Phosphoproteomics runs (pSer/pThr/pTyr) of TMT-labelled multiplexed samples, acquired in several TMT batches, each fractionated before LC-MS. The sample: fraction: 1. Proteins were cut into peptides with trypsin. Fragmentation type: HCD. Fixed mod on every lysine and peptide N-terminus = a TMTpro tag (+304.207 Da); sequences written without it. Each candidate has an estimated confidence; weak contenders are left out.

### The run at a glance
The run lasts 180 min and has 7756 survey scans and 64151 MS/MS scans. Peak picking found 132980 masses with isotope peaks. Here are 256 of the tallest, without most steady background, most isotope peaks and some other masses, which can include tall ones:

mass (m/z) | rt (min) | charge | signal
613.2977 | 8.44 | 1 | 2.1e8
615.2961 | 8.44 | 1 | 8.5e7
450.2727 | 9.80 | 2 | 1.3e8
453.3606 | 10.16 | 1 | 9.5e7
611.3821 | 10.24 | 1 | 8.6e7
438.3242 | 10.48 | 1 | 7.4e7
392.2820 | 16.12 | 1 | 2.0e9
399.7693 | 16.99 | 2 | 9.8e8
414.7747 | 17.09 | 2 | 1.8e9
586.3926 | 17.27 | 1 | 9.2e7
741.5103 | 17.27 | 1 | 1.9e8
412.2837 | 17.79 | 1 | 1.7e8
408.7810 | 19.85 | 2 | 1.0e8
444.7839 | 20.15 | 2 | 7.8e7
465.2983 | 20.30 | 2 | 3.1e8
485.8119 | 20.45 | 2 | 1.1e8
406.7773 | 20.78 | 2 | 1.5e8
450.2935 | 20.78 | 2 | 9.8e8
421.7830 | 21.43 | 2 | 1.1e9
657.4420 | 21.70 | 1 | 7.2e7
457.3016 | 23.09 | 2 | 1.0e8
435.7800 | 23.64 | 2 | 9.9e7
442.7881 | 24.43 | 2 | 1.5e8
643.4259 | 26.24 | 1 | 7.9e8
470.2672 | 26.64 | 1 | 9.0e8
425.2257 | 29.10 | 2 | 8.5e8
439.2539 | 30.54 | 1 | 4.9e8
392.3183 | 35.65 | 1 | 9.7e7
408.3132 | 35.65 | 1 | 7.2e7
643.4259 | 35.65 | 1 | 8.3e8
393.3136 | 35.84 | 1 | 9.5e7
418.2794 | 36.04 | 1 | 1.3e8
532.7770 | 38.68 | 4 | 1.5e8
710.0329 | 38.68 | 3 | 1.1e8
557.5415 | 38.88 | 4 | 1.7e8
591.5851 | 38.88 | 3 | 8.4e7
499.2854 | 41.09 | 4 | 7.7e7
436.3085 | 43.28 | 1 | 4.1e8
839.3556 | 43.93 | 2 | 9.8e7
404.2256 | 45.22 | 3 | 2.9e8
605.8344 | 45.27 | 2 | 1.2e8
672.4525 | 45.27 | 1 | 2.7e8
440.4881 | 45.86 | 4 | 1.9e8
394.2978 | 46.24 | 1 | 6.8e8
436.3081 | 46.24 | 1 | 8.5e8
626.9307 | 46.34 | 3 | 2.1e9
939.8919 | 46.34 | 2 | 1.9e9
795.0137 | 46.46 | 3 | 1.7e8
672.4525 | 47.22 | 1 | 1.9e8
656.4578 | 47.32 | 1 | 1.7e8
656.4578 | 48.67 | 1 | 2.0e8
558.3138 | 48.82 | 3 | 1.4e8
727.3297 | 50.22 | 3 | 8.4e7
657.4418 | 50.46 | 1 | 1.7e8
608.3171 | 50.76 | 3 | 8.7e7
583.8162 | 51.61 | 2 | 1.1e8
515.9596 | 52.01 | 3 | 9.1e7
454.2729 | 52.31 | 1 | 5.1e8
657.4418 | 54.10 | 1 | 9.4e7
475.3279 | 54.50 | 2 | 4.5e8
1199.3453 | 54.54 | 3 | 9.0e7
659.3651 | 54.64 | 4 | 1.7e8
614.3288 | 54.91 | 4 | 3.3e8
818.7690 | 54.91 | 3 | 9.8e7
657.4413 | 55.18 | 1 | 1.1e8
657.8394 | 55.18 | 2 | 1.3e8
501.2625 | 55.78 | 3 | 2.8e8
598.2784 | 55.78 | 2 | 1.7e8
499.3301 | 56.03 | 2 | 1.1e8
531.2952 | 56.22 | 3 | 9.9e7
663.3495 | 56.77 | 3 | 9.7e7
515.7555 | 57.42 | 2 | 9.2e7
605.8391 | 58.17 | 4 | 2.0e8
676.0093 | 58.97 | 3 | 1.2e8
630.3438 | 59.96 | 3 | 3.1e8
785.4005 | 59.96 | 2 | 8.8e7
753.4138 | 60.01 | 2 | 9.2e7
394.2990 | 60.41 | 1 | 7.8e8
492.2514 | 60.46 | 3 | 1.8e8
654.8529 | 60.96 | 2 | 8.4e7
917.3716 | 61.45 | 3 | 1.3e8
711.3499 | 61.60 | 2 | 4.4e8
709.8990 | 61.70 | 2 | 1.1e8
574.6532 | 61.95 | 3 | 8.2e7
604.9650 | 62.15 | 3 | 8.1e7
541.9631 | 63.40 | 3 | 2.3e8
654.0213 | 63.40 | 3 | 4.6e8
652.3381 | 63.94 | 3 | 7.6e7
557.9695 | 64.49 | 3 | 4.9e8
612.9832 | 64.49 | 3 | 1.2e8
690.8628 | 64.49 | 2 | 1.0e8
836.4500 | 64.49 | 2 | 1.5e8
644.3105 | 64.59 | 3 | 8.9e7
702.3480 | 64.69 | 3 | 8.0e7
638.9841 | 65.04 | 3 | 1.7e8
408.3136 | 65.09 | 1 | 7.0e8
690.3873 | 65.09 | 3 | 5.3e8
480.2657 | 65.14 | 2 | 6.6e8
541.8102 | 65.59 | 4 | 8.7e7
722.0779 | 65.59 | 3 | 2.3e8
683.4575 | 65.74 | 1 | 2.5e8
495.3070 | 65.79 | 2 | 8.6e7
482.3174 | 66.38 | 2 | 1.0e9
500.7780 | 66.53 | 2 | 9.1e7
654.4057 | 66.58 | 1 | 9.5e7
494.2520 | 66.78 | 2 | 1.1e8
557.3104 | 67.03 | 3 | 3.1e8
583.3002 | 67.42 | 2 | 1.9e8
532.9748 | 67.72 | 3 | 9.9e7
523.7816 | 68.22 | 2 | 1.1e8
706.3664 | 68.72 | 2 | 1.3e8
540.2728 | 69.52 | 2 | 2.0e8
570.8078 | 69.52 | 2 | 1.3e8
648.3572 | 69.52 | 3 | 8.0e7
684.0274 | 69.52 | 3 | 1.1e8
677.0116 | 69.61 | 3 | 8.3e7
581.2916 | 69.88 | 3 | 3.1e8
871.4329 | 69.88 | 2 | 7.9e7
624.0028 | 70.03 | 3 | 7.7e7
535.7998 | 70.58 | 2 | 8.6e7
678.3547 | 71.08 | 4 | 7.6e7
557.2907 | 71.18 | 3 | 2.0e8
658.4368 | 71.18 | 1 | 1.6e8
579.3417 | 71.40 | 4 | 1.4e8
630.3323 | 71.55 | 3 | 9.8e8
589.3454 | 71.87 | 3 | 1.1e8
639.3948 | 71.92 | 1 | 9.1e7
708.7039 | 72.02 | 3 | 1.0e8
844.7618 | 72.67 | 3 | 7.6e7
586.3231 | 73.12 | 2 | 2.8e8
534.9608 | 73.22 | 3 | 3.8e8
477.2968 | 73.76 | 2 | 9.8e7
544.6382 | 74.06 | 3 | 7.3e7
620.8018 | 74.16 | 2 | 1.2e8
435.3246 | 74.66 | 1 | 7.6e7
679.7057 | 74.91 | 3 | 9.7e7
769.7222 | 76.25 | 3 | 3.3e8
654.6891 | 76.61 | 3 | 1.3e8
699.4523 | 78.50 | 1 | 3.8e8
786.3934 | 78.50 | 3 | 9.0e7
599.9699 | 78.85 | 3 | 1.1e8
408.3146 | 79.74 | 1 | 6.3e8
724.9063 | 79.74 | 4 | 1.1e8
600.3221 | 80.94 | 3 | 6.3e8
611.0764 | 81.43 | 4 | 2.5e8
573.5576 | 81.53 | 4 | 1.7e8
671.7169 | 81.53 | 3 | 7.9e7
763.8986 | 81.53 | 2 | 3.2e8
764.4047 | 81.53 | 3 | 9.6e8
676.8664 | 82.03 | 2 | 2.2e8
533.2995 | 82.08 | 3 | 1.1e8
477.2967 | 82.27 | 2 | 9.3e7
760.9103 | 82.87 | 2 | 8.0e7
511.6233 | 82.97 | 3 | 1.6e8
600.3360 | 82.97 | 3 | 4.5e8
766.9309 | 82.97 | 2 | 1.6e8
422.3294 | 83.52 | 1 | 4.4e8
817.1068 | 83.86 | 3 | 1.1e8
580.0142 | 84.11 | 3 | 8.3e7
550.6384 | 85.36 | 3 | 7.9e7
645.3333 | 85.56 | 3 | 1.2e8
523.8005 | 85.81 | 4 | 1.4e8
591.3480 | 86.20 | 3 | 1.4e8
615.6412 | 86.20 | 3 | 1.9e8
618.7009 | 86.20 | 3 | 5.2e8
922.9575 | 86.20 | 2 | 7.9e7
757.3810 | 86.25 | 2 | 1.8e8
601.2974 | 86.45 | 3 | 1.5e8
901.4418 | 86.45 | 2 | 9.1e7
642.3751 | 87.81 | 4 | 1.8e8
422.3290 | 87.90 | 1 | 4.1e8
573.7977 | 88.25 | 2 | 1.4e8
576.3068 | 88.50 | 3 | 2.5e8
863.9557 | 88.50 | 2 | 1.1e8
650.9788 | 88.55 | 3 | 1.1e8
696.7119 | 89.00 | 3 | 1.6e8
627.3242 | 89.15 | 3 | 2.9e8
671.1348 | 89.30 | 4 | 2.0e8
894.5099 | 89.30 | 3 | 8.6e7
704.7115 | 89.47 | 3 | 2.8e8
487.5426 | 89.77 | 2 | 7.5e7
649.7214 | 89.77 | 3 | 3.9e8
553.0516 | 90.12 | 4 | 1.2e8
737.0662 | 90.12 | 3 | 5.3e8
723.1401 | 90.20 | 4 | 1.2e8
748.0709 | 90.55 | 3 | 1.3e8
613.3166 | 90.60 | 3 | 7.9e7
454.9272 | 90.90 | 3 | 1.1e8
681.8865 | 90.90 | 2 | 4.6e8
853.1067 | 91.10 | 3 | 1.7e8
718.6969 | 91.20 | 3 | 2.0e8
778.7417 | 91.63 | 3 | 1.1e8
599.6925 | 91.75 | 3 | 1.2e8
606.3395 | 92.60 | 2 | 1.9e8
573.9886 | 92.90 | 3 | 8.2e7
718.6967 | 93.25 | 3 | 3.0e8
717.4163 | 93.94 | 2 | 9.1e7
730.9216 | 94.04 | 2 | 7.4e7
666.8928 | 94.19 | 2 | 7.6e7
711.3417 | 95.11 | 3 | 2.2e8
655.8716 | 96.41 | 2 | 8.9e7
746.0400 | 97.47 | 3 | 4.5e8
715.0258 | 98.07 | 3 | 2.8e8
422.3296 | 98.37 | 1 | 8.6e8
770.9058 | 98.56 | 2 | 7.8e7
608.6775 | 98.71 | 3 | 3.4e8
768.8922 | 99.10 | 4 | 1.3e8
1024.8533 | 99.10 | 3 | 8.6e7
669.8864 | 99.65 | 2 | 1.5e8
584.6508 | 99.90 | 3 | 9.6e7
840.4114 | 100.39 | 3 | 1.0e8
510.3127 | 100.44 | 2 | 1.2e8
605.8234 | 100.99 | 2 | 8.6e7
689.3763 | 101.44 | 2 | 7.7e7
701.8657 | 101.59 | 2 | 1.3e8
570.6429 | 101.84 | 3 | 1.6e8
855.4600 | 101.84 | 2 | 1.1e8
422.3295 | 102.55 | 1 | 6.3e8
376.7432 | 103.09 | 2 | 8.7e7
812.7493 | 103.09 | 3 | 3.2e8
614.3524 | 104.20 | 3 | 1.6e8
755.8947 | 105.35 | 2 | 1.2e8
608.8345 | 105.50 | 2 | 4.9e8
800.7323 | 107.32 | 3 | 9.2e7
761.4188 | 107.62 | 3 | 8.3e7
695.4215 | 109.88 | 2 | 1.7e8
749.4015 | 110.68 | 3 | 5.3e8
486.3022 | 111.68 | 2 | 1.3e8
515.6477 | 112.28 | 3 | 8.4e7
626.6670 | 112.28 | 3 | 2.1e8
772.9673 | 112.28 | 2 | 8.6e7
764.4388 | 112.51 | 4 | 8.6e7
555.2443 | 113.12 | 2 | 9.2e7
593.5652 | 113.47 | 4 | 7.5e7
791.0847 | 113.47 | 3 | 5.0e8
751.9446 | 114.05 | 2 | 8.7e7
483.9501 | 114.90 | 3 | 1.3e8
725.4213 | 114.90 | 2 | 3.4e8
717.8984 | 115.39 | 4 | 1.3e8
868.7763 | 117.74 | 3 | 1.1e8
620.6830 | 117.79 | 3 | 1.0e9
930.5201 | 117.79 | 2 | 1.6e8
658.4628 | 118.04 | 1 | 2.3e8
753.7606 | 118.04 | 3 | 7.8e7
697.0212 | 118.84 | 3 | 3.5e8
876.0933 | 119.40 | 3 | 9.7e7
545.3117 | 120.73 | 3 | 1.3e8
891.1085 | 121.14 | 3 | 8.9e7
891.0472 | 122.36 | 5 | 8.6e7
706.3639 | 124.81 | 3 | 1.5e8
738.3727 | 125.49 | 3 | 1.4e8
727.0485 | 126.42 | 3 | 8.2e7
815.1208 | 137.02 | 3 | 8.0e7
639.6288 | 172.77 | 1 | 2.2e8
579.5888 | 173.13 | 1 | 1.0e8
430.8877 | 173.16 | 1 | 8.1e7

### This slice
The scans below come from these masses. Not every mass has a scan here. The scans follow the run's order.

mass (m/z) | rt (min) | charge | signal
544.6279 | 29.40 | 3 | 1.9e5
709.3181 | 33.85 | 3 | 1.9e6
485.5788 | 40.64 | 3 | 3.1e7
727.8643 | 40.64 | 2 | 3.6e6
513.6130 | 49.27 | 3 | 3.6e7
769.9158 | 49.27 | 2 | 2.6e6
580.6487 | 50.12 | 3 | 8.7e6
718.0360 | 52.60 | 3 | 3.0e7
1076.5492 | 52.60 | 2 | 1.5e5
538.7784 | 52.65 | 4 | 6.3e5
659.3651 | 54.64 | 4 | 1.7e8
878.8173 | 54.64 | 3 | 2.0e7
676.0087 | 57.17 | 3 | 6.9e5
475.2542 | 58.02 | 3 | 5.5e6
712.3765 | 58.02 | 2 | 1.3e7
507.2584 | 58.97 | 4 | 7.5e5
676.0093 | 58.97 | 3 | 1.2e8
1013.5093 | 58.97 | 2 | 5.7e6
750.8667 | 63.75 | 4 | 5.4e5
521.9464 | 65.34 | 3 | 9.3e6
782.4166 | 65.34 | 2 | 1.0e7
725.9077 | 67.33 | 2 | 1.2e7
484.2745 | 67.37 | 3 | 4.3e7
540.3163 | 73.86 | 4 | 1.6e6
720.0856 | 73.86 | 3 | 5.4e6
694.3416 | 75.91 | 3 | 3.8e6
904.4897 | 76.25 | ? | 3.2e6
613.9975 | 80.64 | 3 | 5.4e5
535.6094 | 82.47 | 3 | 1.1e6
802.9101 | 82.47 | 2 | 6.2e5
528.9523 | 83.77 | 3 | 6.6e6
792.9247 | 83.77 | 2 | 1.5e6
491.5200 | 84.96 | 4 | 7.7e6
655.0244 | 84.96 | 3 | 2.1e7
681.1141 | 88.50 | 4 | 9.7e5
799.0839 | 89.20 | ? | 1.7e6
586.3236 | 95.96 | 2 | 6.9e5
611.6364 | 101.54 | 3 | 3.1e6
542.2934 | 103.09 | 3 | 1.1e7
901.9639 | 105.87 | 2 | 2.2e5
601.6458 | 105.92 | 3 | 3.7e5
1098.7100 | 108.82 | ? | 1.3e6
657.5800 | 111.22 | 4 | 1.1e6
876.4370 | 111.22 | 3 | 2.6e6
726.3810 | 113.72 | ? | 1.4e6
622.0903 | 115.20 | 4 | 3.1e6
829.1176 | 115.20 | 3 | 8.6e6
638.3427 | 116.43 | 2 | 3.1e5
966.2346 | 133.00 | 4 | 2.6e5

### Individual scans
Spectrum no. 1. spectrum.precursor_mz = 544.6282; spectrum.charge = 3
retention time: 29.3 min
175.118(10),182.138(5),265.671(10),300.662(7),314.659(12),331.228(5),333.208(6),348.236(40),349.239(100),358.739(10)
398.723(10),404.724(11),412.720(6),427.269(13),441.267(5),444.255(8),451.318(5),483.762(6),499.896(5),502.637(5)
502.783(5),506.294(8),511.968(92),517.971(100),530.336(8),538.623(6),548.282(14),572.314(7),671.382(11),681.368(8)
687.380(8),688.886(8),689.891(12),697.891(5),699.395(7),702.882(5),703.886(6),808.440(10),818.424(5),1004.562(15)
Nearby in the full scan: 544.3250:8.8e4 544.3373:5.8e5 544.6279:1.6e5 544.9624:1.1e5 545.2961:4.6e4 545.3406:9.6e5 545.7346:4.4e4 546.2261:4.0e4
Interpreted peaks:
precursor-H3PO4+++ 511.97
y9 1004.56
b2++ 314.66
y6 671.38
y7++ 404.72
b2-H3PO4++ 265.67
y7 808.44
y1 175.12
b2-H3PO4 530.34
y4 444.26
y5 572.31
precursor-H2O+++ 538.62
b4++ 412.72
y9++ 502.78
Best candidate: RS(ph)PVHVQPTAR
Confidence: 99%
Next best: nothing close

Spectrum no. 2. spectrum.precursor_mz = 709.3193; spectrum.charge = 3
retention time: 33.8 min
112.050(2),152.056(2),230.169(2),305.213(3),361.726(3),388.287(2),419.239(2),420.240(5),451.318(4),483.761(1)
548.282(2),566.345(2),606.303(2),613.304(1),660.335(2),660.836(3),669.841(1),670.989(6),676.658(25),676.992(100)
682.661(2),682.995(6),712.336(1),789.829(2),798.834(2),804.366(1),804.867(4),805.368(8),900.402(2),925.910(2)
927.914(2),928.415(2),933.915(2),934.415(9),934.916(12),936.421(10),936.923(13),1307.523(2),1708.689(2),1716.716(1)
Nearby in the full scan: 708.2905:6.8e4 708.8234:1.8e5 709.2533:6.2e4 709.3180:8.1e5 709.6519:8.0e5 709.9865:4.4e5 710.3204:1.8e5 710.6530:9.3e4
Interpreted peaks:
precursor-H3PO4+++ 676.66
b1 420.24
y1 451.32
y11-H3PO4++ 804.87
y3++ 361.73
tag ion 305.21
y4++ 419.24
b3 606.30
y6++ 548.28
y2 566.35
b5-H3PO4 804.37
y5++ 483.76
Best candidate: DGEES(ph)EEEDRDK
Confidence: 99%
Next best: nothing close

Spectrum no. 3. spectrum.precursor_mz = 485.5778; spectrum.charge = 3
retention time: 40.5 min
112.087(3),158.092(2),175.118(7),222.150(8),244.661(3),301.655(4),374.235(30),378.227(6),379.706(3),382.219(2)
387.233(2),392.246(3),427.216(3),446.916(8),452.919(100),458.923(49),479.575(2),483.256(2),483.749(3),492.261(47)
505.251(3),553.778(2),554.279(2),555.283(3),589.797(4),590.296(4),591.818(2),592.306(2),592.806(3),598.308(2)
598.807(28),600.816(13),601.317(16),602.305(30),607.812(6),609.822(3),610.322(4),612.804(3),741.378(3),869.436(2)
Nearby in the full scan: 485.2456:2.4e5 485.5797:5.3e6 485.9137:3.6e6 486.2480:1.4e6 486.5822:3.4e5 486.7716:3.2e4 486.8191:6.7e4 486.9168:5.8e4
Interpreted peaks:
precursor-H3PO4+++ 452.92
y8++ 492.26
y5 602.31
y1 175.12
b4-H3PO4++ 378.23
y5++ 301.66
b4++ 427.22
y8-NH3++ 483.75
y6++ 379.71
y6-NH3 741.38
y4 505.25
immonium R-NH3 112.09
b8-H3PO4++ 591.82
y1-NH3 158.09
y7-NH3 869.44
int(PQR) 382.22
y8-H2O++ 483.26
precursor-H2O+++ 479.58
Best candidate: S(ph)PQRPGWSR
Confidence: 98%
Next best: nothing close

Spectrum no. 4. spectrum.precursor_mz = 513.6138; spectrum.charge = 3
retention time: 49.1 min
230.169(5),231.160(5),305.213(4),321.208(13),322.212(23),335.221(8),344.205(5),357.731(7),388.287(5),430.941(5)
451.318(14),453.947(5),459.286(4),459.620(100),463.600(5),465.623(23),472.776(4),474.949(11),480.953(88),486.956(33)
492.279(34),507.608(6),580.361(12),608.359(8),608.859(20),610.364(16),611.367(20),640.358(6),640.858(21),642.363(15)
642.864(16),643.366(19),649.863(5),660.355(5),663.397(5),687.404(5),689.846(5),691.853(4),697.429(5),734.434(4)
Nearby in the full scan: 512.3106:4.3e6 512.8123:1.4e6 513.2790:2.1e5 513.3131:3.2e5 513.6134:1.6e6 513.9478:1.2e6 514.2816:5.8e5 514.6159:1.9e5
Interpreted peaks:
precursor-H3PO4+++ 480.95
precursor-CH4SO+++ 492.28
b3-H3PO4++ 322.21
y1 451.32
y2 580.36
b4-H3PO4++ 357.73
precursor-H2O+++ 507.61
b1++ 231.16
y3-CH4SO 663.40
tag ion 305.21
y4-CH4SO 734.43
Best candidate: RLS(ph)AM(ox)EK
Confidence: 85%
Next best: something unlisted, 15%

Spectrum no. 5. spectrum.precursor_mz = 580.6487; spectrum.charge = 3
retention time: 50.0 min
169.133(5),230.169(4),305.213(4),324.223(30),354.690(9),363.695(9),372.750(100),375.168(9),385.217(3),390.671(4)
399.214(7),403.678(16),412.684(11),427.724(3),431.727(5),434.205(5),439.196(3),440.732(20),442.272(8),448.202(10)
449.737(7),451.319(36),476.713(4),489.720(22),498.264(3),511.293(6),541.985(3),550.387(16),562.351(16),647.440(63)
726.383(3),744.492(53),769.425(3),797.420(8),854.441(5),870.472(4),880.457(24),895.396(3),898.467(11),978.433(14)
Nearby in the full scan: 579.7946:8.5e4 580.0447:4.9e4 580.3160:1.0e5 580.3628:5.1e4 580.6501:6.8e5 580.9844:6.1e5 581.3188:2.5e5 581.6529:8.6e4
Interpreted peaks:
y4++ 372.75
y3 647.44
y4 744.49
y1 451.32
y3++ 324.22
b7-H2O++ 489.72
y2 550.39
b5-H2O++ 403.68
b7-H2O 978.43
b5++ 412.68
b7-H3PO4 898.47
b6++ 448.20
b4-H2O++ 375.17
b5-H3PO4++ 363.70
b1 442.27
b6-H3PO4 797.42
b6-H3PO4++ 399.21
b7-H3PO4++ 449.74
b2-H3PO4 511.29
tag ion 305.21
precursor++ 870.47
b6-H2O++ 439.20
b6 895.40
b5-H3PO4 726.38
b8-H3PO4++ 498.26
Best candidate: HS(ph)GTGATPPVK
Confidence: 70%
Next best: HSGT(ph)GATPPVK, 25%
Localization is not certain.

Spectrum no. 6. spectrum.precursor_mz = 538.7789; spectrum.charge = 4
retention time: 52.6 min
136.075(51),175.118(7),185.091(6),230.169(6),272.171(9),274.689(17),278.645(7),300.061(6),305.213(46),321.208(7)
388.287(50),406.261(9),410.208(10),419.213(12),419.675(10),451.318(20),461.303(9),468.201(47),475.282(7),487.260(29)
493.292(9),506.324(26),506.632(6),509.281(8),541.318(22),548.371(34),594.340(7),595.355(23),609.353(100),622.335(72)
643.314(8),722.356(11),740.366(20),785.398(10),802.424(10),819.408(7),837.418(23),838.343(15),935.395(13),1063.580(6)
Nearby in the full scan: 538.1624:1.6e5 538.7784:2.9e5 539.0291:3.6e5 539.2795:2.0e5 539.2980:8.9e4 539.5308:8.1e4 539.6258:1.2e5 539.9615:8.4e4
Interpreted peaks:
b5++ 609.35
b3 622.34
immonium Y 136.08
y8++ 468.20
tag ion 305.21
y4 487.26
y8-H3PO4 837.42
y7-H3PO4 740.37
y7 838.34
y8 935.40
y8-H3PO4++ 419.21
y7++ 419.68
b4 785.40
b2 493.29
b1 406.26
y6-H3PO4 643.31
a3 594.34
y1 175.12
y5-H3PO4++ 278.65
b2-H2O 475.28
int(PS) 185.09
Best candidate: TSEYKPPSS(ph)PSQR
Confidence: 95%
Next best: nothing close

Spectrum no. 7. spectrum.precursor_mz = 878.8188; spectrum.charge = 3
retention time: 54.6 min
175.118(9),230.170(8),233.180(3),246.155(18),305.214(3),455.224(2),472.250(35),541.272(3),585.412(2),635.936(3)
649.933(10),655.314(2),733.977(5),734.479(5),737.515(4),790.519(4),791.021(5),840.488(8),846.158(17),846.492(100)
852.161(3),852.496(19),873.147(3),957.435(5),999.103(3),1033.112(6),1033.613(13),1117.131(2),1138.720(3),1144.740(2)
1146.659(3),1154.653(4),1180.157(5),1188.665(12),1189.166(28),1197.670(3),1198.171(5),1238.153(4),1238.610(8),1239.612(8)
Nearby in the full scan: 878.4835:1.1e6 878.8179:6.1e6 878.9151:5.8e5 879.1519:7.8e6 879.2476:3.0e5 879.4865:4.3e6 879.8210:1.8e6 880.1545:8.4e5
Interpreted peaks:
y4 472.25
y2 246.16
precursor-H3PO4+++ 846.16
b11-H3PO4++ iso1 1033.61
b3++ 649.93
y1 175.12
y12-H3PO4 iso1 1239.61
y12-H3PO4 1238.61
b11-H3PO4++ 1033.11
b5++ iso1 734.48
b5++ 733.98
b6++ iso1 791.02
y9-H3PO4 957.44
b1 737.52
b6++ 790.52
precursor-NH3+++ 873.15
tag ion 305.21
y5-H3PO4 541.27
y6-H3PO4 655.31
y4-NH3 455.22
b2++ 585.41
Best candidate: KKEPAISSQNS(ph)PEAR
Confidence: 98%
Next best: nothing close

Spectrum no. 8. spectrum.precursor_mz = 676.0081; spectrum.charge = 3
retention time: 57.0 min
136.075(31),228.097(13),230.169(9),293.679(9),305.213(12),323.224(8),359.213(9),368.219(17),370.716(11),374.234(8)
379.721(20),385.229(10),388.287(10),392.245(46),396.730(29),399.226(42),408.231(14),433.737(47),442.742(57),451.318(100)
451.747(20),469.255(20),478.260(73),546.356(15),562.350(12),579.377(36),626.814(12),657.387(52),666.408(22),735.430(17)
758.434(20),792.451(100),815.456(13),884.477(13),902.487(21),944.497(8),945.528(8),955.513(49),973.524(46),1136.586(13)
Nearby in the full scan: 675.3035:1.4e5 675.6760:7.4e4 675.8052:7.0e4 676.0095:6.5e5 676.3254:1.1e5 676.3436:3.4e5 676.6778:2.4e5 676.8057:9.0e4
Interpreted peaks:
y5-H3PO4 792.45
y1 451.32
y6-H3PO4++ 478.26
b4 657.39
b8-H2O 955.51
b1 392.25
b8 973.52
y2 579.38
immonium Y 136.08
y5-H3PO4++ 396.73
y3 666.41
b7 902.49
b5 758.43
y4-H3PO4++ 368.22
y4-H3PO4 735.43
b7-H2O 884.48
b9 1136.59
b6 815.46
y2-NH3 562.35
tag ion 305.21
a8 945.53
Best candidate: SPPATGSAYGS(ph)SQK
Confidence: 95%
Next best: nothing close

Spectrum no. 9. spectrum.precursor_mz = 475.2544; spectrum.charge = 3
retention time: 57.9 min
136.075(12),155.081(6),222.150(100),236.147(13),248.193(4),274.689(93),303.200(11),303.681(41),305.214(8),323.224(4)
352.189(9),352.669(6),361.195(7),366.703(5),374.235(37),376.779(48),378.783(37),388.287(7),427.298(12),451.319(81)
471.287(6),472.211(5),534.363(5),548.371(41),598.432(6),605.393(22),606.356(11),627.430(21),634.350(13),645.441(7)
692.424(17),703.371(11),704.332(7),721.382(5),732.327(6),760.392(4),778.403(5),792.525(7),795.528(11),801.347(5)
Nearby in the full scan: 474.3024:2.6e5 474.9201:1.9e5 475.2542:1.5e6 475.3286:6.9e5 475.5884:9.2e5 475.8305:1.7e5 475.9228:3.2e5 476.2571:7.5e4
Interpreted peaks:
y2++ 274.69
y1 451.32
y2 548.37
y3 605.39
y4 692.42
b3-H3PO4 634.35
immonium Y 136.08
y3++ 303.20
tag ion 305.21
a3 704.33
b2-H3PO4 471.29
b3 732.33
int(GP) 155.08
b5-H3PO4 778.40
b4-H3PO4 721.38
b1 472.21
b4-H2O 801.35
Best candidate: S(ph)PYSGPK
Confidence: 99%
Next best: nothing close

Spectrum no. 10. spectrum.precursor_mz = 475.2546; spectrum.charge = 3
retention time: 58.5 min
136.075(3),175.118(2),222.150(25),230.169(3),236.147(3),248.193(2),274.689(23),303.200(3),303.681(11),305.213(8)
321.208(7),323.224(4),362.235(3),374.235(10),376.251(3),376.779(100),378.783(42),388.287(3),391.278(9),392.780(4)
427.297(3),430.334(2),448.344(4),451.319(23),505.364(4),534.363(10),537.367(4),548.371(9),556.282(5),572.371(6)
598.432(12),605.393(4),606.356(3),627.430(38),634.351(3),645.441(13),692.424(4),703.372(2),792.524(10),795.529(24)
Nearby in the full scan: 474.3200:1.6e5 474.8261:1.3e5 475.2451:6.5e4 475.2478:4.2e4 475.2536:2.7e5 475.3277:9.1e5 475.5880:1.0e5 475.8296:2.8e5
Same precursor as scan 9. Shared peaks include scan 9's y1, y2, y2++, y3, y3++ and y4.
Interpreted peaks:
y2++ 274.69
y1 451.32
y2 548.37
tag ion 305.21
y3 605.39
y4 692.42
immonium Y 136.08
b3-H3PO4 634.35
y3++ 303.20
Best candidate: S(ph)PYSGPK
Confidence: 98%
Next best: nothing close

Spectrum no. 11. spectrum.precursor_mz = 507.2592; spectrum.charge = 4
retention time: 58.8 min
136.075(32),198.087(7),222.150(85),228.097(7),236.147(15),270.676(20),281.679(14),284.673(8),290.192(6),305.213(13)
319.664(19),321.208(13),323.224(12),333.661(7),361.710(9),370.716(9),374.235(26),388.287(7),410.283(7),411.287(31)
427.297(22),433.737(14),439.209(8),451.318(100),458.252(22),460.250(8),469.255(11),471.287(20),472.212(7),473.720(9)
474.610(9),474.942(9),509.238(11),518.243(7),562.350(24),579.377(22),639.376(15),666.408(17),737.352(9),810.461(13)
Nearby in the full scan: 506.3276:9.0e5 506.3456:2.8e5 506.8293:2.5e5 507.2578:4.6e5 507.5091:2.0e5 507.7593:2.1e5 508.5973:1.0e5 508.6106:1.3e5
The same neutral mass as scan 8, in a different charge state, but 2 min later. A modification may sit on another residue here, which would move the fragments between the two sites. The peaks in common include that scan's y1, y2 and y3.
Interpreted peaks:
y1 451.32
immonium Y 136.08
y2-NH3 562.35
y2 579.38
b2-H3PO4 471.29
y3 666.41
b4-H3PO4 639.38
y2-NH3++ 281.68
y5 810.46
tag ion 305.21
b4 737.35
b1 472.21
y2++ 290.19
Best candidate: S(ph)PPATGSAYGSSQK
Confidence: 99%
Next best: nothing close

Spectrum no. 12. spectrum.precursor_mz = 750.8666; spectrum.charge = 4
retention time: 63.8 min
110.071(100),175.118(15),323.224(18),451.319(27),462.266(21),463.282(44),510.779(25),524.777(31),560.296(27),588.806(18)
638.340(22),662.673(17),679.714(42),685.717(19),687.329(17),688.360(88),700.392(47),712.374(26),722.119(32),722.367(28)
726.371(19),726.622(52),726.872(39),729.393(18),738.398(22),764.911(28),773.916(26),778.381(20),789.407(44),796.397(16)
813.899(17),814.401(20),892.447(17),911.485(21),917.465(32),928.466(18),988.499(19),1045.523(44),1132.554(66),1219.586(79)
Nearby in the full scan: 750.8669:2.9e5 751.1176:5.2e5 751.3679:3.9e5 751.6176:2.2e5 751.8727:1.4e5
Interpreted peaks:
immonium H 110.07
y6 688.36
y12 1219.59
y11 1132.55
precursor-H3PO4++++ iso1 726.62
b5-H3PO4 700.39
y7 789.41
y10 1045.52
b2 463.28
precursor-H3PO4++++ iso2 726.87
y8 917.47
b8-H3PO4++ 524.78
b9-H3PO4++ 560.30
b14-H3PO4++ 773.92
b11-H3PO4++ 638.34
b13-H3PO4++ 738.40
y4 462.27
b7-H3PO4 911.49
b13-H2O++ 778.38
y16++ 814.40
precursor-H3PO4++++ 726.37
y9 988.50
b10-H3PO4++ 588.81
b14-H2O++ 813.90
b11++ 687.33
y18++ 892.45
y1 175.12
Best candidate: SAPAS(ph)PNHAGVLSAHSSGAQTPESLSR
Confidence: 95%
Next best: nothing close

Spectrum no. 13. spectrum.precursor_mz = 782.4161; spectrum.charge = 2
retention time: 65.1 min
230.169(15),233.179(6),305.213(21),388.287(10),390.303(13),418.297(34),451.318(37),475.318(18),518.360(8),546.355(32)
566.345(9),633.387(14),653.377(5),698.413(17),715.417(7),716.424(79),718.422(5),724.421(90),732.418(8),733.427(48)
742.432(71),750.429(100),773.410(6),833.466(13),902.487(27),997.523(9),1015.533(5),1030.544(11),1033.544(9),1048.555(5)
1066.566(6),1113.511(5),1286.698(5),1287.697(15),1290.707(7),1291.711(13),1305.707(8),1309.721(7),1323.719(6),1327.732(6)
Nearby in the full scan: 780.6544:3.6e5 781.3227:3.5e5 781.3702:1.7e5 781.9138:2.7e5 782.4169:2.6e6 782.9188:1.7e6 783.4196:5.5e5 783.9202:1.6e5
Interpreted peaks:
y4 750.43
b5-H3PO4 716.42
precursor-H3PO4++ 733.43
y1 451.32
b1 418.30
b3 546.36
tag ion 305.21
b2 475.32
b4 633.39
a1 390.30
y5-H3PO4 833.47
y2 566.35
a3 518.36
y4-H2O 732.42
precursor-H2O++ 773.41
b8 1113.51
b8-H3PO4 1015.53
y3 653.38
y8-H3PO4 1048.56
Best candidate: LGAST(ph)PSDK
Confidence: 99%
Next best: nothing close

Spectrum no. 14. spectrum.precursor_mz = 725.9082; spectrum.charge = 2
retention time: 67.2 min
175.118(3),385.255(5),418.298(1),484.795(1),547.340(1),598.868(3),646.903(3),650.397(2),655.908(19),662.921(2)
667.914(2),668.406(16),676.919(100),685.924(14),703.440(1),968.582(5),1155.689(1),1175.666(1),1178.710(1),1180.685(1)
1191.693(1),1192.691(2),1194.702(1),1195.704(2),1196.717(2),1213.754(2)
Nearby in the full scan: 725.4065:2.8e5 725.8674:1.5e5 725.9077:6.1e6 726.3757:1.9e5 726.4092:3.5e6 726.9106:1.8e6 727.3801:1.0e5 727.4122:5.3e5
Interpreted peaks:
precursor-H3PO4++ 676.92
b6-H3PO4 968.58
y3 385.26
y1 175.12
y6-H3PO4 650.40
b3 703.44
b8-H3PO4 1178.71
b2 547.34
b1 418.30
b6-H3PO4++ 484.80
Best candidate: IERPVS(ph)PLR
Confidence: 75%
Next best: something unlisted, 25%

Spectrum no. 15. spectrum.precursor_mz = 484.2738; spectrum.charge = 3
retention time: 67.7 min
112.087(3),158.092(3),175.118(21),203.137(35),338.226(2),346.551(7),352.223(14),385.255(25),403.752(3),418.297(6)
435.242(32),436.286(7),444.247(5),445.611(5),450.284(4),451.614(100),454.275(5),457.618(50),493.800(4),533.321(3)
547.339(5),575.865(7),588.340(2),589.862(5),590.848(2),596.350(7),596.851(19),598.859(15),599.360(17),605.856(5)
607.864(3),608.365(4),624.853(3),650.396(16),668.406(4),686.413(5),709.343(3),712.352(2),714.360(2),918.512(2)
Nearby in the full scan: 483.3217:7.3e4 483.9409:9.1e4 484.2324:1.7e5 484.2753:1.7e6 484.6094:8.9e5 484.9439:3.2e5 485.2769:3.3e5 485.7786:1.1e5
Interpreted peaks:
precursor-H3PO4+++ 451.61
y3 385.26
y1 175.12
y6-H3PO4 650.40
b3++ 352.22
b1 418.30
b3-NH3 686.41
b2 547.34
b8-H3PO4++ 589.86
y4-H3PO4 454.28
b5++ 450.28
b7-H3PO4++ 533.32
y1-NH3 158.09
immonium R-NH3 112.09
y7-H3PO4++ 403.75
Best candidate: IERPVS(ph)PLR
Confidence: 98%
Next best: nothing close

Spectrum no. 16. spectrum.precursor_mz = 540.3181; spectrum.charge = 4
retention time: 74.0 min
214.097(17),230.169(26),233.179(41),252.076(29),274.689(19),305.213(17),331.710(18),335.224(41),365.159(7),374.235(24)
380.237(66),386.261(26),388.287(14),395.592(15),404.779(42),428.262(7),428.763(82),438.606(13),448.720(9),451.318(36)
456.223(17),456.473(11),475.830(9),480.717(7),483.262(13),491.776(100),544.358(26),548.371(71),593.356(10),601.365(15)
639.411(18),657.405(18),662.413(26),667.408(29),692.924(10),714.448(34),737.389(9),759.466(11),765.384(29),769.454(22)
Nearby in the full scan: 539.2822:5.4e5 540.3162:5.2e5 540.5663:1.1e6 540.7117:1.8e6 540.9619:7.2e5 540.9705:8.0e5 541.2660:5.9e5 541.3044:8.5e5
Interpreted peaks:
y2 548.37
b2++ 404.78
y1 451.32
b5-H3PO4++ 544.36
y4++ 374.24
y2++ 274.69
b7-H3PO4++ 657.41
tag ion 305.21
b8-H3PO4++ 692.92
Best candidate: AKPLS(ph)PEAQPK
Confidence: 95%
Next best: nothing close

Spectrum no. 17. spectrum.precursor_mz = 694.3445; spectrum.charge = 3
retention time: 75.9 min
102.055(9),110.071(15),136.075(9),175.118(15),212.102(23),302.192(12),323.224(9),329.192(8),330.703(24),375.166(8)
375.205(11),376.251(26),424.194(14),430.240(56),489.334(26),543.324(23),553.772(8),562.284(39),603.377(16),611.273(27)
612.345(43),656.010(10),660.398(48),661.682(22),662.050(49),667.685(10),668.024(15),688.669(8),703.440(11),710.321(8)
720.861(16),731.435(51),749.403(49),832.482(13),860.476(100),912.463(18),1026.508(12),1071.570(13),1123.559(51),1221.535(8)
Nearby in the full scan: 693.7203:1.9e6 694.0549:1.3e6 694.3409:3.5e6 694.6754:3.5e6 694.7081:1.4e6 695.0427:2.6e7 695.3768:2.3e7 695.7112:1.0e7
Interpreted peaks:
b6 860.48
y4 430.24
b5 731.44
y10-H3PO4 1123.56
y7-H3PO4 749.40
b4 660.40
y6-H3PO4 612.35
y10-H3PO4++ 562.28
y10++ 611.27
b2 489.33
b1 376.25
y5 543.32
int(PN) 212.10
precursor-H3PO4+++ 661.68
y8-H3PO4 912.46
b3 603.38
b11-H3PO4++ 720.86
immonium H 110.07
y1 175.12
y7++ 424.19
a6 832.48
b8 1071.57
y9-H3PO4 1026.51
a5 703.44
y7-H3PO4++ 375.21
immonium E 102.06
immonium Y 136.08
int(PNY) 375.17
precursor-NH3+++ 688.67
y6 710.32
y10 1221.54
Best candidate: ALNGAEPNYHS(ph)LPSAR
Confidence: 99%
Next best: nothing close

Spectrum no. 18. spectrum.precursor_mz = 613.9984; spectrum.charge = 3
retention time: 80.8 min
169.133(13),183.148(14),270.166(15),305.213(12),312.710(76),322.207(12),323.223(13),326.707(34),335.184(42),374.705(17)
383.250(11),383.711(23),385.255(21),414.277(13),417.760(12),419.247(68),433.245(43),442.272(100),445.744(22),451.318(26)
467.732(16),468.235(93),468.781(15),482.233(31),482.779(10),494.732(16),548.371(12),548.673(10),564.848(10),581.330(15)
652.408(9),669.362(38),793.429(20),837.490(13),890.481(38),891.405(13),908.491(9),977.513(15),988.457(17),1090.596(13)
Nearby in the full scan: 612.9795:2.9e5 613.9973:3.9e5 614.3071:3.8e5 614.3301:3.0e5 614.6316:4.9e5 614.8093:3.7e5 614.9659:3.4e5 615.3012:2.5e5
Interpreted peaks:
b1 442.27
y9-H3PO4 890.48
b3++ 326.71
y9-H3PO4++ 445.74
y3 385.26
y8-H3PO4 793.43
y9 988.46
y9++ 494.73
y10-H3PO4 977.51
b2++ 270.17
y11-H3PO4 1090.60
y8 891.41
a1 414.28
b5-H2O++ 417.76
tag ion 305.21
b4++ 383.25
b3 652.41
Best candidate: HPLLSPGGPQS(ph)PLR
Confidence: 90%
Next best: nothing close

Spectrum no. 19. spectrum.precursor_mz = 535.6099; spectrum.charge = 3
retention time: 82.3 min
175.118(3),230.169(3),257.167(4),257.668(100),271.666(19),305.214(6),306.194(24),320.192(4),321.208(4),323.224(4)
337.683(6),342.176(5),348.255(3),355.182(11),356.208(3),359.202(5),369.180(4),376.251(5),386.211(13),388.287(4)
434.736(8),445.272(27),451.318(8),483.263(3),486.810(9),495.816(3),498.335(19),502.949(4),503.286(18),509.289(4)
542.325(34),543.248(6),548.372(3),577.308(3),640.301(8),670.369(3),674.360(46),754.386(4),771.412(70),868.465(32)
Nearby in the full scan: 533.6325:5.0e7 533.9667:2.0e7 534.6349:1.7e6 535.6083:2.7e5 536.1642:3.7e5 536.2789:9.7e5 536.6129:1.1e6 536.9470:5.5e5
Interpreted peaks:
y7 771.41
y6 674.36
b3-H3PO4 542.33
y8 868.47
b2-H3PO4 445.27
y7++ 386.21
b3 640.30
y8++ 434.74
tag ion 305.21
b2 543.25
y6++ 337.68
b1 376.25
y3 359.20
y3-NH3 342.18
y7-NH3 754.39
precursor-H3PO4+++ 502.95
y9++ 483.26
y1 175.12
a1 348.26
y5 577.31
Best candidate: AS(ph)PPPPPAFPSR
Confidence: 99%
Next best: nothing close

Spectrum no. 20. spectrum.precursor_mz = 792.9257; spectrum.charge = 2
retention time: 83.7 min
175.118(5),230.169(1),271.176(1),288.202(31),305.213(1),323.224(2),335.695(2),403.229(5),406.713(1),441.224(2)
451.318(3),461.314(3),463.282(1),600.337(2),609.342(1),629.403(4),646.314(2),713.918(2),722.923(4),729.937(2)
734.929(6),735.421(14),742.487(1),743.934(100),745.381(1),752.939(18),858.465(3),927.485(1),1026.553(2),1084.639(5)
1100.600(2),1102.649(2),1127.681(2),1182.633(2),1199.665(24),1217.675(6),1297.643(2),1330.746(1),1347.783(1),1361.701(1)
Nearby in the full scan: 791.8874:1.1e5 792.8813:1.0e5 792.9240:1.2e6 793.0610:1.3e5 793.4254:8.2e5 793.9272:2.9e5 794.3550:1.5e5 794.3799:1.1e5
Interpreted peaks:
precursor-H3PO4++ 743.93
y2 288.20
b9-H3PO4 1199.67
b8-H3PO4 1084.64
y1 175.12
y3 403.23
b3-H3PO4 629.40
y8 858.47
b1 461.31
y10-H3PO4 1026.55
b9 1297.64
y6 646.31
b9-H3PO4++ 600.34
tag ion 305.21
y7 745.38
y9-H3PO4 927.49
y2-NH3 271.18
b4-H3PO4 742.49
Best candidate: RVS(ph)LVGADDLR
Confidence: 98%
Next best: nothing close

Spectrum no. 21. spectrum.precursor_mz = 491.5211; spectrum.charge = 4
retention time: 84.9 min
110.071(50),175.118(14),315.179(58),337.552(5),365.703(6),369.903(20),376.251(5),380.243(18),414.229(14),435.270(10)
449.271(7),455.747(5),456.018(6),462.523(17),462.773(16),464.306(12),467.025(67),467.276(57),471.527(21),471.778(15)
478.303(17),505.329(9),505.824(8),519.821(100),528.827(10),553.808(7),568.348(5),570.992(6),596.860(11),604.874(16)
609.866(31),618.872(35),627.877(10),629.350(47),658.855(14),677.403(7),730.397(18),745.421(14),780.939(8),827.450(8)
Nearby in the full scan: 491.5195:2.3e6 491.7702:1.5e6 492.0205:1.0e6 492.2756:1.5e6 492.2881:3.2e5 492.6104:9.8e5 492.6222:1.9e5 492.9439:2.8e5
Interpreted peaks:
b7-H3PO4++ 519.82
precursor-H3PO4++++ 467.03
y5++ 315.18
precursor-H3PO4++++ iso1 467.28
immonium H 110.07
y5 629.35
b9-H3PO4++ 618.87
y6 730.40
b4++ 380.24
b6++ 478.30
y7++ 414.23
y1 175.12
b9-H2O++ 658.86
y13-H3PO4++ 745.42
y3 435.27
y7 827.45
y10-H3PO4++ 553.81
y6++ 365.70
b8-H3PO4++ 568.35
y8-H3PO4++ 455.75
b1 376.25
Best candidate: ANLRPVT(ph)PTHGFLR
Confidence: 99%
Next best: nothing close

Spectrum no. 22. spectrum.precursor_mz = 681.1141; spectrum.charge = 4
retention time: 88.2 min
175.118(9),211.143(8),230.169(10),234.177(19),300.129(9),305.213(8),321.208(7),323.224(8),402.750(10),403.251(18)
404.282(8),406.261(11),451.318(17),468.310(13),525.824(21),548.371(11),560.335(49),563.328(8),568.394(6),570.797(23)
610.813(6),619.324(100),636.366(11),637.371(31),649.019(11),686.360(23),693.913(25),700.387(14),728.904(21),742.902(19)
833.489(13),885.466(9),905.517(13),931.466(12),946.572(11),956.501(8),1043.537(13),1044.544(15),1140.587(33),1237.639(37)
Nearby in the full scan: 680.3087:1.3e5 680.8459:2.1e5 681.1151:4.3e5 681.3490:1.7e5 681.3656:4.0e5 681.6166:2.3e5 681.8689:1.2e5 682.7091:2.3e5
Interpreted peaks:
y11++ 619.32
b5-H3PO4++ 560.34
y11 1237.64
y10 1140.59
b7-H3PO4++ 637.37
b8-H3PO4++ 693.91
y10++ 570.80
b7++ 686.36
b4++ 525.82
b8++ 742.90
y9 iso1 1044.54
y5 700.39
y9 1043.54
b3++ 468.31
b1 406.26
y1 175.12
y7 885.47
int(IP) 211.14
tag ion 305.21
y4 563.33
y8 956.50
y11-NH3++ 610.81
Best candidate: TPKDS(ph)PGIPPSANAHQLFR
Confidence: 98%
Next best: nothing close

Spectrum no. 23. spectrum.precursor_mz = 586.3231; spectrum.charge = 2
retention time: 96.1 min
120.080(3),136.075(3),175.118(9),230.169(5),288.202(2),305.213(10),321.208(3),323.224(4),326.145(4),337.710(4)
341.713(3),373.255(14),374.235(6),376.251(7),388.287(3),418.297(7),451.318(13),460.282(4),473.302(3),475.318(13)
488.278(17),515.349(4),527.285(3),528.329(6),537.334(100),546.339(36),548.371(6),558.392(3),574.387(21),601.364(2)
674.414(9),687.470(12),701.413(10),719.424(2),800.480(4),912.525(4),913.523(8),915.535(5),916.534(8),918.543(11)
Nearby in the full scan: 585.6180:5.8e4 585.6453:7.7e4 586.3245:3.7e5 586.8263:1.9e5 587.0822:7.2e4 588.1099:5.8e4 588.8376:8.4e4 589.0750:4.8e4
Interpreted peaks:
precursor-H3PO4++ 537.33
y4 488.28
y3 373.26
b4-H3PO4 701.41
tag ion 305.21
y1 175.12
b5-H3PO4 800.48
y6-H2O++ 341.71
b2-H3PO4 473.30
y5 601.36
Best candidate: S(ph)VLDVVR
Confidence: 99%
Next best: nothing close

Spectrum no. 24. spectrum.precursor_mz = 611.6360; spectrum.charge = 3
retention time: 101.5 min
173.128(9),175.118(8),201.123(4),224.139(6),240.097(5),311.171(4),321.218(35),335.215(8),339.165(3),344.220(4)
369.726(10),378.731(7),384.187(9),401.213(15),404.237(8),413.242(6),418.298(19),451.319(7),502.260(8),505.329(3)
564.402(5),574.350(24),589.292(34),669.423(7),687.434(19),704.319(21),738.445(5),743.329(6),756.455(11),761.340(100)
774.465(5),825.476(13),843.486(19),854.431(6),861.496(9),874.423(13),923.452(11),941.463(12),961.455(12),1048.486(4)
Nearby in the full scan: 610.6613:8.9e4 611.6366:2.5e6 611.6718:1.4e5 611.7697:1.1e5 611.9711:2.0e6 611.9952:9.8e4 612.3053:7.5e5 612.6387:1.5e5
Interpreted peaks:
y7 761.34
y5 589.29
b3-H3PO4 574.35
y6 704.32
b4-H3PO4 687.43
b1 418.30
y3 401.21
y8 874.42
b6-H2O 941.46
y9 961.46
int(LS-CO) 173.13
y3-NH3 384.19
b6-H3PO4 861.50
y4 502.26
y1 175.12
b5-H2O 854.43
y7-H2O 743.33
b5-H3PO4 774.47
y10 1048.49
int(LS) 201.12
b2 505.33
Best candidate: LSS(ph)LSSLGDSTPER
Confidence: 80%
Next best: LS(ph)SLSSLGDSTPER, 15%
Localization is not certain.

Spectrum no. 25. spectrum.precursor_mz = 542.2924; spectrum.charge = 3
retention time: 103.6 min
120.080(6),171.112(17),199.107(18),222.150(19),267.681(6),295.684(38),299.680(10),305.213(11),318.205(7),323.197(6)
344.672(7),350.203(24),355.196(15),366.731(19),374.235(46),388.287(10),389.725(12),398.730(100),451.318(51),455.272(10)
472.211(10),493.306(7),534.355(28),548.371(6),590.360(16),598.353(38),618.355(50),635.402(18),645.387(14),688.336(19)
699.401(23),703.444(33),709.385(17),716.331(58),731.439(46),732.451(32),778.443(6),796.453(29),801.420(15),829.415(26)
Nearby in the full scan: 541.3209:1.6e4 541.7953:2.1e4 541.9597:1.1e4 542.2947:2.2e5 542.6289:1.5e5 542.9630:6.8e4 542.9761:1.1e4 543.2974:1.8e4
Interpreted peaks:
y4++ 398.73
b3 716.33
y1 451.32
b3-H3PO4 618.36
b4-H3PO4 731.44
y2 598.35
y4-CH4SO 732.45
y4 796.45
y2-CH4SO 534.36
b4 829.42
y3++ 350.20
y3 699.40
y4-CH4SO++ 366.73
a3 688.34
y3-CH4SO 635.40
int(PT) 199.11
int(PT-CO) 171.11
a4 801.42
y4-H2O++ 389.73
tag ion 305.21
b1 472.21
y5++ 455.27
y2++ 299.68
y3-CH4SO++ 318.21
immonium F 120.08
y4-H2O 778.44
y2-CH4SO++ 267.68
Best candidate: S(ph)PFLPTM(ox)K
Confidence: 99%
Next best: nothing close

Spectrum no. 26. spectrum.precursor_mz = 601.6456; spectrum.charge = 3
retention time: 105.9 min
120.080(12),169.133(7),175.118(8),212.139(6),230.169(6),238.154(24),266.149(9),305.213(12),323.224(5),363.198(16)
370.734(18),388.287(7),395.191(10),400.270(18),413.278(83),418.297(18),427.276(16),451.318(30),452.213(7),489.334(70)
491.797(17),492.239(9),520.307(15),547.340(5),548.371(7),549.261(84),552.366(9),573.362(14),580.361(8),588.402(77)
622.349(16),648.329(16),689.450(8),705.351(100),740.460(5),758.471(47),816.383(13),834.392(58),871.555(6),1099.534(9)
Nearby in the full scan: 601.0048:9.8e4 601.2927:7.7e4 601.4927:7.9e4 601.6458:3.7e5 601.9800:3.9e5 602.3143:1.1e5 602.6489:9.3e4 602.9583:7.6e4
Interpreted peaks:
y7 705.35
y5 549.26
b3 588.40
b2 489.33
y8 834.39
b5-H3PO4 758.47
b1 418.30
y6 648.33
y3 363.20
y8-H2O 816.38
tag ion 305.21
y4 492.24
b4 689.45
y1 175.12
b6-H3PO4 871.56
Best candidate: LAVTS(ph)LEGVGESTR
Confidence: 95%
Next best: nothing close

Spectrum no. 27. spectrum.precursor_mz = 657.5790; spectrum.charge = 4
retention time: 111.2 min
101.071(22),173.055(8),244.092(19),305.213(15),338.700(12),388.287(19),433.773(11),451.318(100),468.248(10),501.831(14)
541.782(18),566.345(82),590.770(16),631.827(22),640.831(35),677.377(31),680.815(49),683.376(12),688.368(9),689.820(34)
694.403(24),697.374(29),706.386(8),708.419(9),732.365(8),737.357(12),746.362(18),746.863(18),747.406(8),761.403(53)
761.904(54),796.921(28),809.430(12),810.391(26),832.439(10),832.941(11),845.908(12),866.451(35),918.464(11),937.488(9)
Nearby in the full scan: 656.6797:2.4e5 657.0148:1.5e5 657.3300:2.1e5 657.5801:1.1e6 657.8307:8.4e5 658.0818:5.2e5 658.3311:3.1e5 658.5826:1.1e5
Interpreted peaks:
y1 451.32
y2 566.35
b10-H3PO4++ iso1 761.90
b10-H3PO4++ 761.40
b8-H2O++ 680.82
b8-H3PO4++ 640.83
y5 866.45
b8++ 689.82
y3-NH3 677.38
b9-H3PO4++ 697.37
b11-H3PO4++ 796.92
b10++ 810.39
y3 694.40
immonium Q 101.07
int(DQ) 244.09
b9++ iso1 746.86
b6-H3PO4++ 541.78
b9++ 746.36
b6++ 590.77
tag ion 305.21
b9-H2O++ 737.36
y3-H2O++ 338.70
b11++ 845.91
y4 809.43
b12-H3PO4++ iso1 832.94
b14-H3PO4++ 918.46
b12-H3PO4++ 832.44
b5-H3PO4++ 468.25
y6 937.49
int(GD) 173.06
Best candidate: FS(ph)REEFPTLQAAGDQDK
Confidence: 90%
Next best: nothing close

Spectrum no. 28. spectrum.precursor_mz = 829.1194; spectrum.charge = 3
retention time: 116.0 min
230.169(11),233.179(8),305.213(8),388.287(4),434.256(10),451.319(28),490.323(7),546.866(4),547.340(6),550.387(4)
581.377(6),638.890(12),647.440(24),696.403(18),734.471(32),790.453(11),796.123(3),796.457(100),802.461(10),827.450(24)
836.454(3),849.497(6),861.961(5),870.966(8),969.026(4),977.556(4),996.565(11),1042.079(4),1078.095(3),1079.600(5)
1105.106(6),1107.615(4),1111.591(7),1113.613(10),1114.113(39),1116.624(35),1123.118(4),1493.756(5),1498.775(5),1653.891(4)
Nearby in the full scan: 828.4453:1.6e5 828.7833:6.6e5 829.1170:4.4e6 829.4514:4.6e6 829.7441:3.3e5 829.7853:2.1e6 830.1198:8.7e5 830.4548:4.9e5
Interpreted peaks:
precursor-H3PO4+++ 796.46
y4 734.47
y1 451.32
y3 647.44
b9-H3PO4++ 827.45
b7-H3PO4++ 696.40
b6-H3PO4++ 638.89
y6 996.57
b1 434.26
b10-H3PO4++ 870.97
tag ion 305.21
b3++ 490.32
y7 1111.59
b5-H3PO4++ 581.38
y5 849.50
b2 547.34
b4++ 546.87
b12-H3PO4++ 969.03
y2 550.39
b9-H3PO4 1653.89
y12-H3PO4++ 977.56
Best candidate: EIKLS(ph)DDFDSPVK
Confidence: 99%
Next best: nothing close

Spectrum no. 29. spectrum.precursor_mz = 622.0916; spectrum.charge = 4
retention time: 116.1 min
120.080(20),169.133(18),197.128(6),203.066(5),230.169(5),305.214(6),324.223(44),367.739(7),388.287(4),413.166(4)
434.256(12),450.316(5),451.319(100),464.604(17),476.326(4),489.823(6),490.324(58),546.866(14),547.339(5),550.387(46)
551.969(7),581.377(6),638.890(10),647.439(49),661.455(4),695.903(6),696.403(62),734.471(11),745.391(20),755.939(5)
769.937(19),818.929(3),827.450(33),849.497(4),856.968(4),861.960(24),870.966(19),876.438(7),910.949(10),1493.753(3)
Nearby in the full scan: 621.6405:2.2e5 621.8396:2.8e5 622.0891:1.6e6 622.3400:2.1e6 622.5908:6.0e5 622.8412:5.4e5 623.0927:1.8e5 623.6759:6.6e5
Same neutral mass as scan 28, at another charge and at about the same time. Shared peaks include scan 28's b2, b3++, b4++, y1, y2, y3, y4 and y5.
Interpreted peaks:
y1 451.32
b7-H3PO4++ 696.40
b3++ 490.32
y3 647.44
y2 550.39
y3++ 324.22
b9-H3PO4++ 827.45
immonium F 120.08
b7++ 745.39
b10-H3PO4++ 870.97
b8-H3PO4++ 769.94
int(PV-CO) 169.13
b4++ 546.87
b1 434.26
y4 734.47
b6-H3PO4++ 638.89
b10-H2O++ 910.95
b9++ 876.44
y4++ 367.74
b5-H3PO4++ 581.38
int(PV) 197.13
tag ion 305.21
b2 547.34
int(DS) 203.07
y5 849.50
b8++ 818.93
Best candidate: EIKLS(ph)DDFDSPVK
Confidence: 99%
Next best: nothing close

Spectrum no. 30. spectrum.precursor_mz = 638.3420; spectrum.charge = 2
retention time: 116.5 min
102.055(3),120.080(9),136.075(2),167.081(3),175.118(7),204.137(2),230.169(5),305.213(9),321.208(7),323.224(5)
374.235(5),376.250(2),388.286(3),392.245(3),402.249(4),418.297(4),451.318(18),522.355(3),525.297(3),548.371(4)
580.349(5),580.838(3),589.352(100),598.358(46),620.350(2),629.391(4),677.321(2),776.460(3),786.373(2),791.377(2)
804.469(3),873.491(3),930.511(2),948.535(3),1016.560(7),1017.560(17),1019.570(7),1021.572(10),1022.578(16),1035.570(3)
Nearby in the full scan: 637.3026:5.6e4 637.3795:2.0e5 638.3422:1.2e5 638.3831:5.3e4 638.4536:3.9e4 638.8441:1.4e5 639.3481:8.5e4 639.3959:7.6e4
Interpreted peaks:
precursor-H3PO4++ 589.35
immonium F 120.08
tag ion 305.21
y1 175.12
y3 402.25
b4-H3PO4 629.39
y7 804.47
b5-H3PO4 776.46
y5 620.35
Best candidate: S(ph)ALAFLNR
Confidence: 80%
Next best: something unlisted, 20%

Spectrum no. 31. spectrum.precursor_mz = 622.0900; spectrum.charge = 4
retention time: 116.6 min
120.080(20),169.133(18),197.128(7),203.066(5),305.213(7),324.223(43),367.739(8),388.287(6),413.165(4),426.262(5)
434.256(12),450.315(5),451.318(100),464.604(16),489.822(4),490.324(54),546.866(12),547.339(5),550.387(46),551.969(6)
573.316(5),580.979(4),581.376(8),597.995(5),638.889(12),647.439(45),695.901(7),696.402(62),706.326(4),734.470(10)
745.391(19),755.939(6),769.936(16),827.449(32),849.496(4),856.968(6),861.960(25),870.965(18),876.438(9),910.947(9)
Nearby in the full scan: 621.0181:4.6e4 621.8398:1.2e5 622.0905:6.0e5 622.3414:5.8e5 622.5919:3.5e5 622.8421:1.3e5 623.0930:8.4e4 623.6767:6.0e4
The same neutral mass as scan 28, at another charge. Shared peaks include scan 28's b2, b3++, b4++, y1, y2, y3, y4 and y5.
Interpreted peaks:
y1 451.32
b7-H3PO4++ 696.40
b3++ 490.32
y2 550.39
y3 647.44
y3++ 324.22
b9-H3PO4++ 827.45
immonium F 120.08
b7++ 745.39
b10-H3PO4++ 870.97
int(PV-CO) 169.13
b8-H3PO4++ 769.94
b6-H3PO4++ 638.89
b1 434.26
b4++ 546.87
y4 734.47
b10-H2O++ 910.95
b9++ 876.44
b5-H3PO4++ 581.38
y4++ 367.74
tag ion 305.21
int(PV) 197.13
b2 547.34
int(DS) 203.07
y5 849.50
Best candidate: EIKLS(ph)DDFDSPVK
Confidence: 99%
Next best: nothing close

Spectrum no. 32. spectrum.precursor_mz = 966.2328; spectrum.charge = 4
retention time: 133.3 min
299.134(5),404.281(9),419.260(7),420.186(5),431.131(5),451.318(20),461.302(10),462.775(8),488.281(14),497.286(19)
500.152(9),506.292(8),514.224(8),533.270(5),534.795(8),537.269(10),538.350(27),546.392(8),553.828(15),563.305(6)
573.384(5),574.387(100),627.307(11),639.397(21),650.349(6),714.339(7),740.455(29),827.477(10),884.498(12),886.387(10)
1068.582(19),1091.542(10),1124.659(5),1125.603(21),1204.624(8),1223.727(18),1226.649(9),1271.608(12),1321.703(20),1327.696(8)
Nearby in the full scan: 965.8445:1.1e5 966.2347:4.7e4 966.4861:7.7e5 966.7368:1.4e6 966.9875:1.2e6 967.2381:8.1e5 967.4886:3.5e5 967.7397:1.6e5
Interpreted peaks:
b3 574.39
y2 538.35
y9 1125.60
y3 639.40
y1 451.32
b10 1321.70
y8 1068.58
b10-H3PO4 1223.73
y6 884.50
b8-H2O 1091.54
b2 461.30
y5 827.48
y10 1226.65
b1 404.28
int(PGGSSQ) 514.22
y8++ 534.80
y11 1327.70
a3 546.39
b9-H2O 1204.62
y9++ 563.31
b9-H3PO4 1124.66
int(PGGS) 299.13
Best candidate: VGLPS(ph)PSSLVPGGSSQLSGNGNSATTGPSGSTTSK
Confidence: 85%
Next best: something unlisted, 15%

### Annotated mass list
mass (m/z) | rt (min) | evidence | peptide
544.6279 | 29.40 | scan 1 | RS(ph)PVHVQPTAR
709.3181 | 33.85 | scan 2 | DGEES(ph)EEEDRDK
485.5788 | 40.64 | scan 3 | S(ph)PQRPGWSR
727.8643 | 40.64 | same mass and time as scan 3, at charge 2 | S(ph)PQRPGWSR
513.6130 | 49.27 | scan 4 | RLS(ph)AM(ox)EK
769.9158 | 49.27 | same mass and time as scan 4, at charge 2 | RLS(ph)AM(ox)EK
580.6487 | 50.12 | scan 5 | HS(ph)GTGATPPVK (site uncertain)
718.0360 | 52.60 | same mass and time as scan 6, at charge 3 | TSEYKPPSS(ph)PSQR
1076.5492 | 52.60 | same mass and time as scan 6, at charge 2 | TSEYKPPSS(ph)PSQR
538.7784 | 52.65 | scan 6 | TSEYKPPSS(ph)PSQR
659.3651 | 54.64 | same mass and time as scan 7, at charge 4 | KKEPAISSQNS(ph)PEAR
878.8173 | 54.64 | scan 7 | KKEPAISSQNS(ph)PEAR
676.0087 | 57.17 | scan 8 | SPPATGSAYGS(ph)SQK
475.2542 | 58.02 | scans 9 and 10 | S(ph)PYSGPK
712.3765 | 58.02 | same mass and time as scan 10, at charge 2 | S(ph)PYSGPK
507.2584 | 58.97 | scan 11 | S(ph)PPATGSAYGSSQK
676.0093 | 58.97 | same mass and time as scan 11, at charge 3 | S(ph)PPATGSAYGSSQK
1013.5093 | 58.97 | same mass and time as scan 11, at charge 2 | S(ph)PPATGSAYGSSQK
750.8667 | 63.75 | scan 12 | SAPAS(ph)PNHAGVLSAHSSGAQTPESLSR
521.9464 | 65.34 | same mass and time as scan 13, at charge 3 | LGAST(ph)PSDK
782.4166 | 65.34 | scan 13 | LGAST(ph)PSDK
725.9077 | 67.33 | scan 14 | IERPVS(ph)PLR (uncertain)
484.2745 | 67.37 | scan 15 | IERPVS(ph)PLR
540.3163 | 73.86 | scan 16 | AKPLS(ph)PEAQPK
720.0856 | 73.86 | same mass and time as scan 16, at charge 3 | AKPLS(ph)PEAQPK
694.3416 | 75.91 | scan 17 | ALNGAEPNYHS(ph)LPSAR
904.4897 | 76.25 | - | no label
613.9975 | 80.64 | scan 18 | HPLLSPGGPQS(ph)PLR
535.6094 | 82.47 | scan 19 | AS(ph)PPPPPAFPSR
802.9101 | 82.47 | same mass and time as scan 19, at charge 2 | AS(ph)PPPPPAFPSR
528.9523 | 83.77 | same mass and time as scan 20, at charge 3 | RVS(ph)LVGADDLR
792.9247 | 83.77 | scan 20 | RVS(ph)LVGADDLR
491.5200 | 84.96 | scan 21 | ANLRPVT(ph)PTHGFLR
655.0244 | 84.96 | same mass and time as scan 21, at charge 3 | ANLRPVT(ph)PTHGFLR
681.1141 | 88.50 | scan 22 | TPKDS(ph)PGIPPSANAHQLFR
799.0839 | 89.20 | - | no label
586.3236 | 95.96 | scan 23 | S(ph)VLDVVR
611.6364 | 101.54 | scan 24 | LSS(ph)LSSLGDSTPER (site uncertain)
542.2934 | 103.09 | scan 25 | S(ph)PFLPTM(ox)K
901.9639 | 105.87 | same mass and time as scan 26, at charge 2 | LAVTS(ph)LEGVGESTR
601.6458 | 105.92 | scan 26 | LAVTS(ph)LEGVGESTR
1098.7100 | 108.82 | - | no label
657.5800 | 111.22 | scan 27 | FS(ph)REEFPTLQAAGDQDK
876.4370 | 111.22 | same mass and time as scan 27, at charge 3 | FS(ph)REEFPTLQAAGDQDK
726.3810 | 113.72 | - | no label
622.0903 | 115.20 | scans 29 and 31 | EIKLS(ph)DDFDSPVK
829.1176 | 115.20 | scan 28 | EIKLS(ph)DDFDSPVK
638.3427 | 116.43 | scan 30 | S(ph)ALAFLNR (uncertain)
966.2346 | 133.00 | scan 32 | VGLPS(ph)PSSLVPGGSSQLSGNGNSATTGPSGSTTSK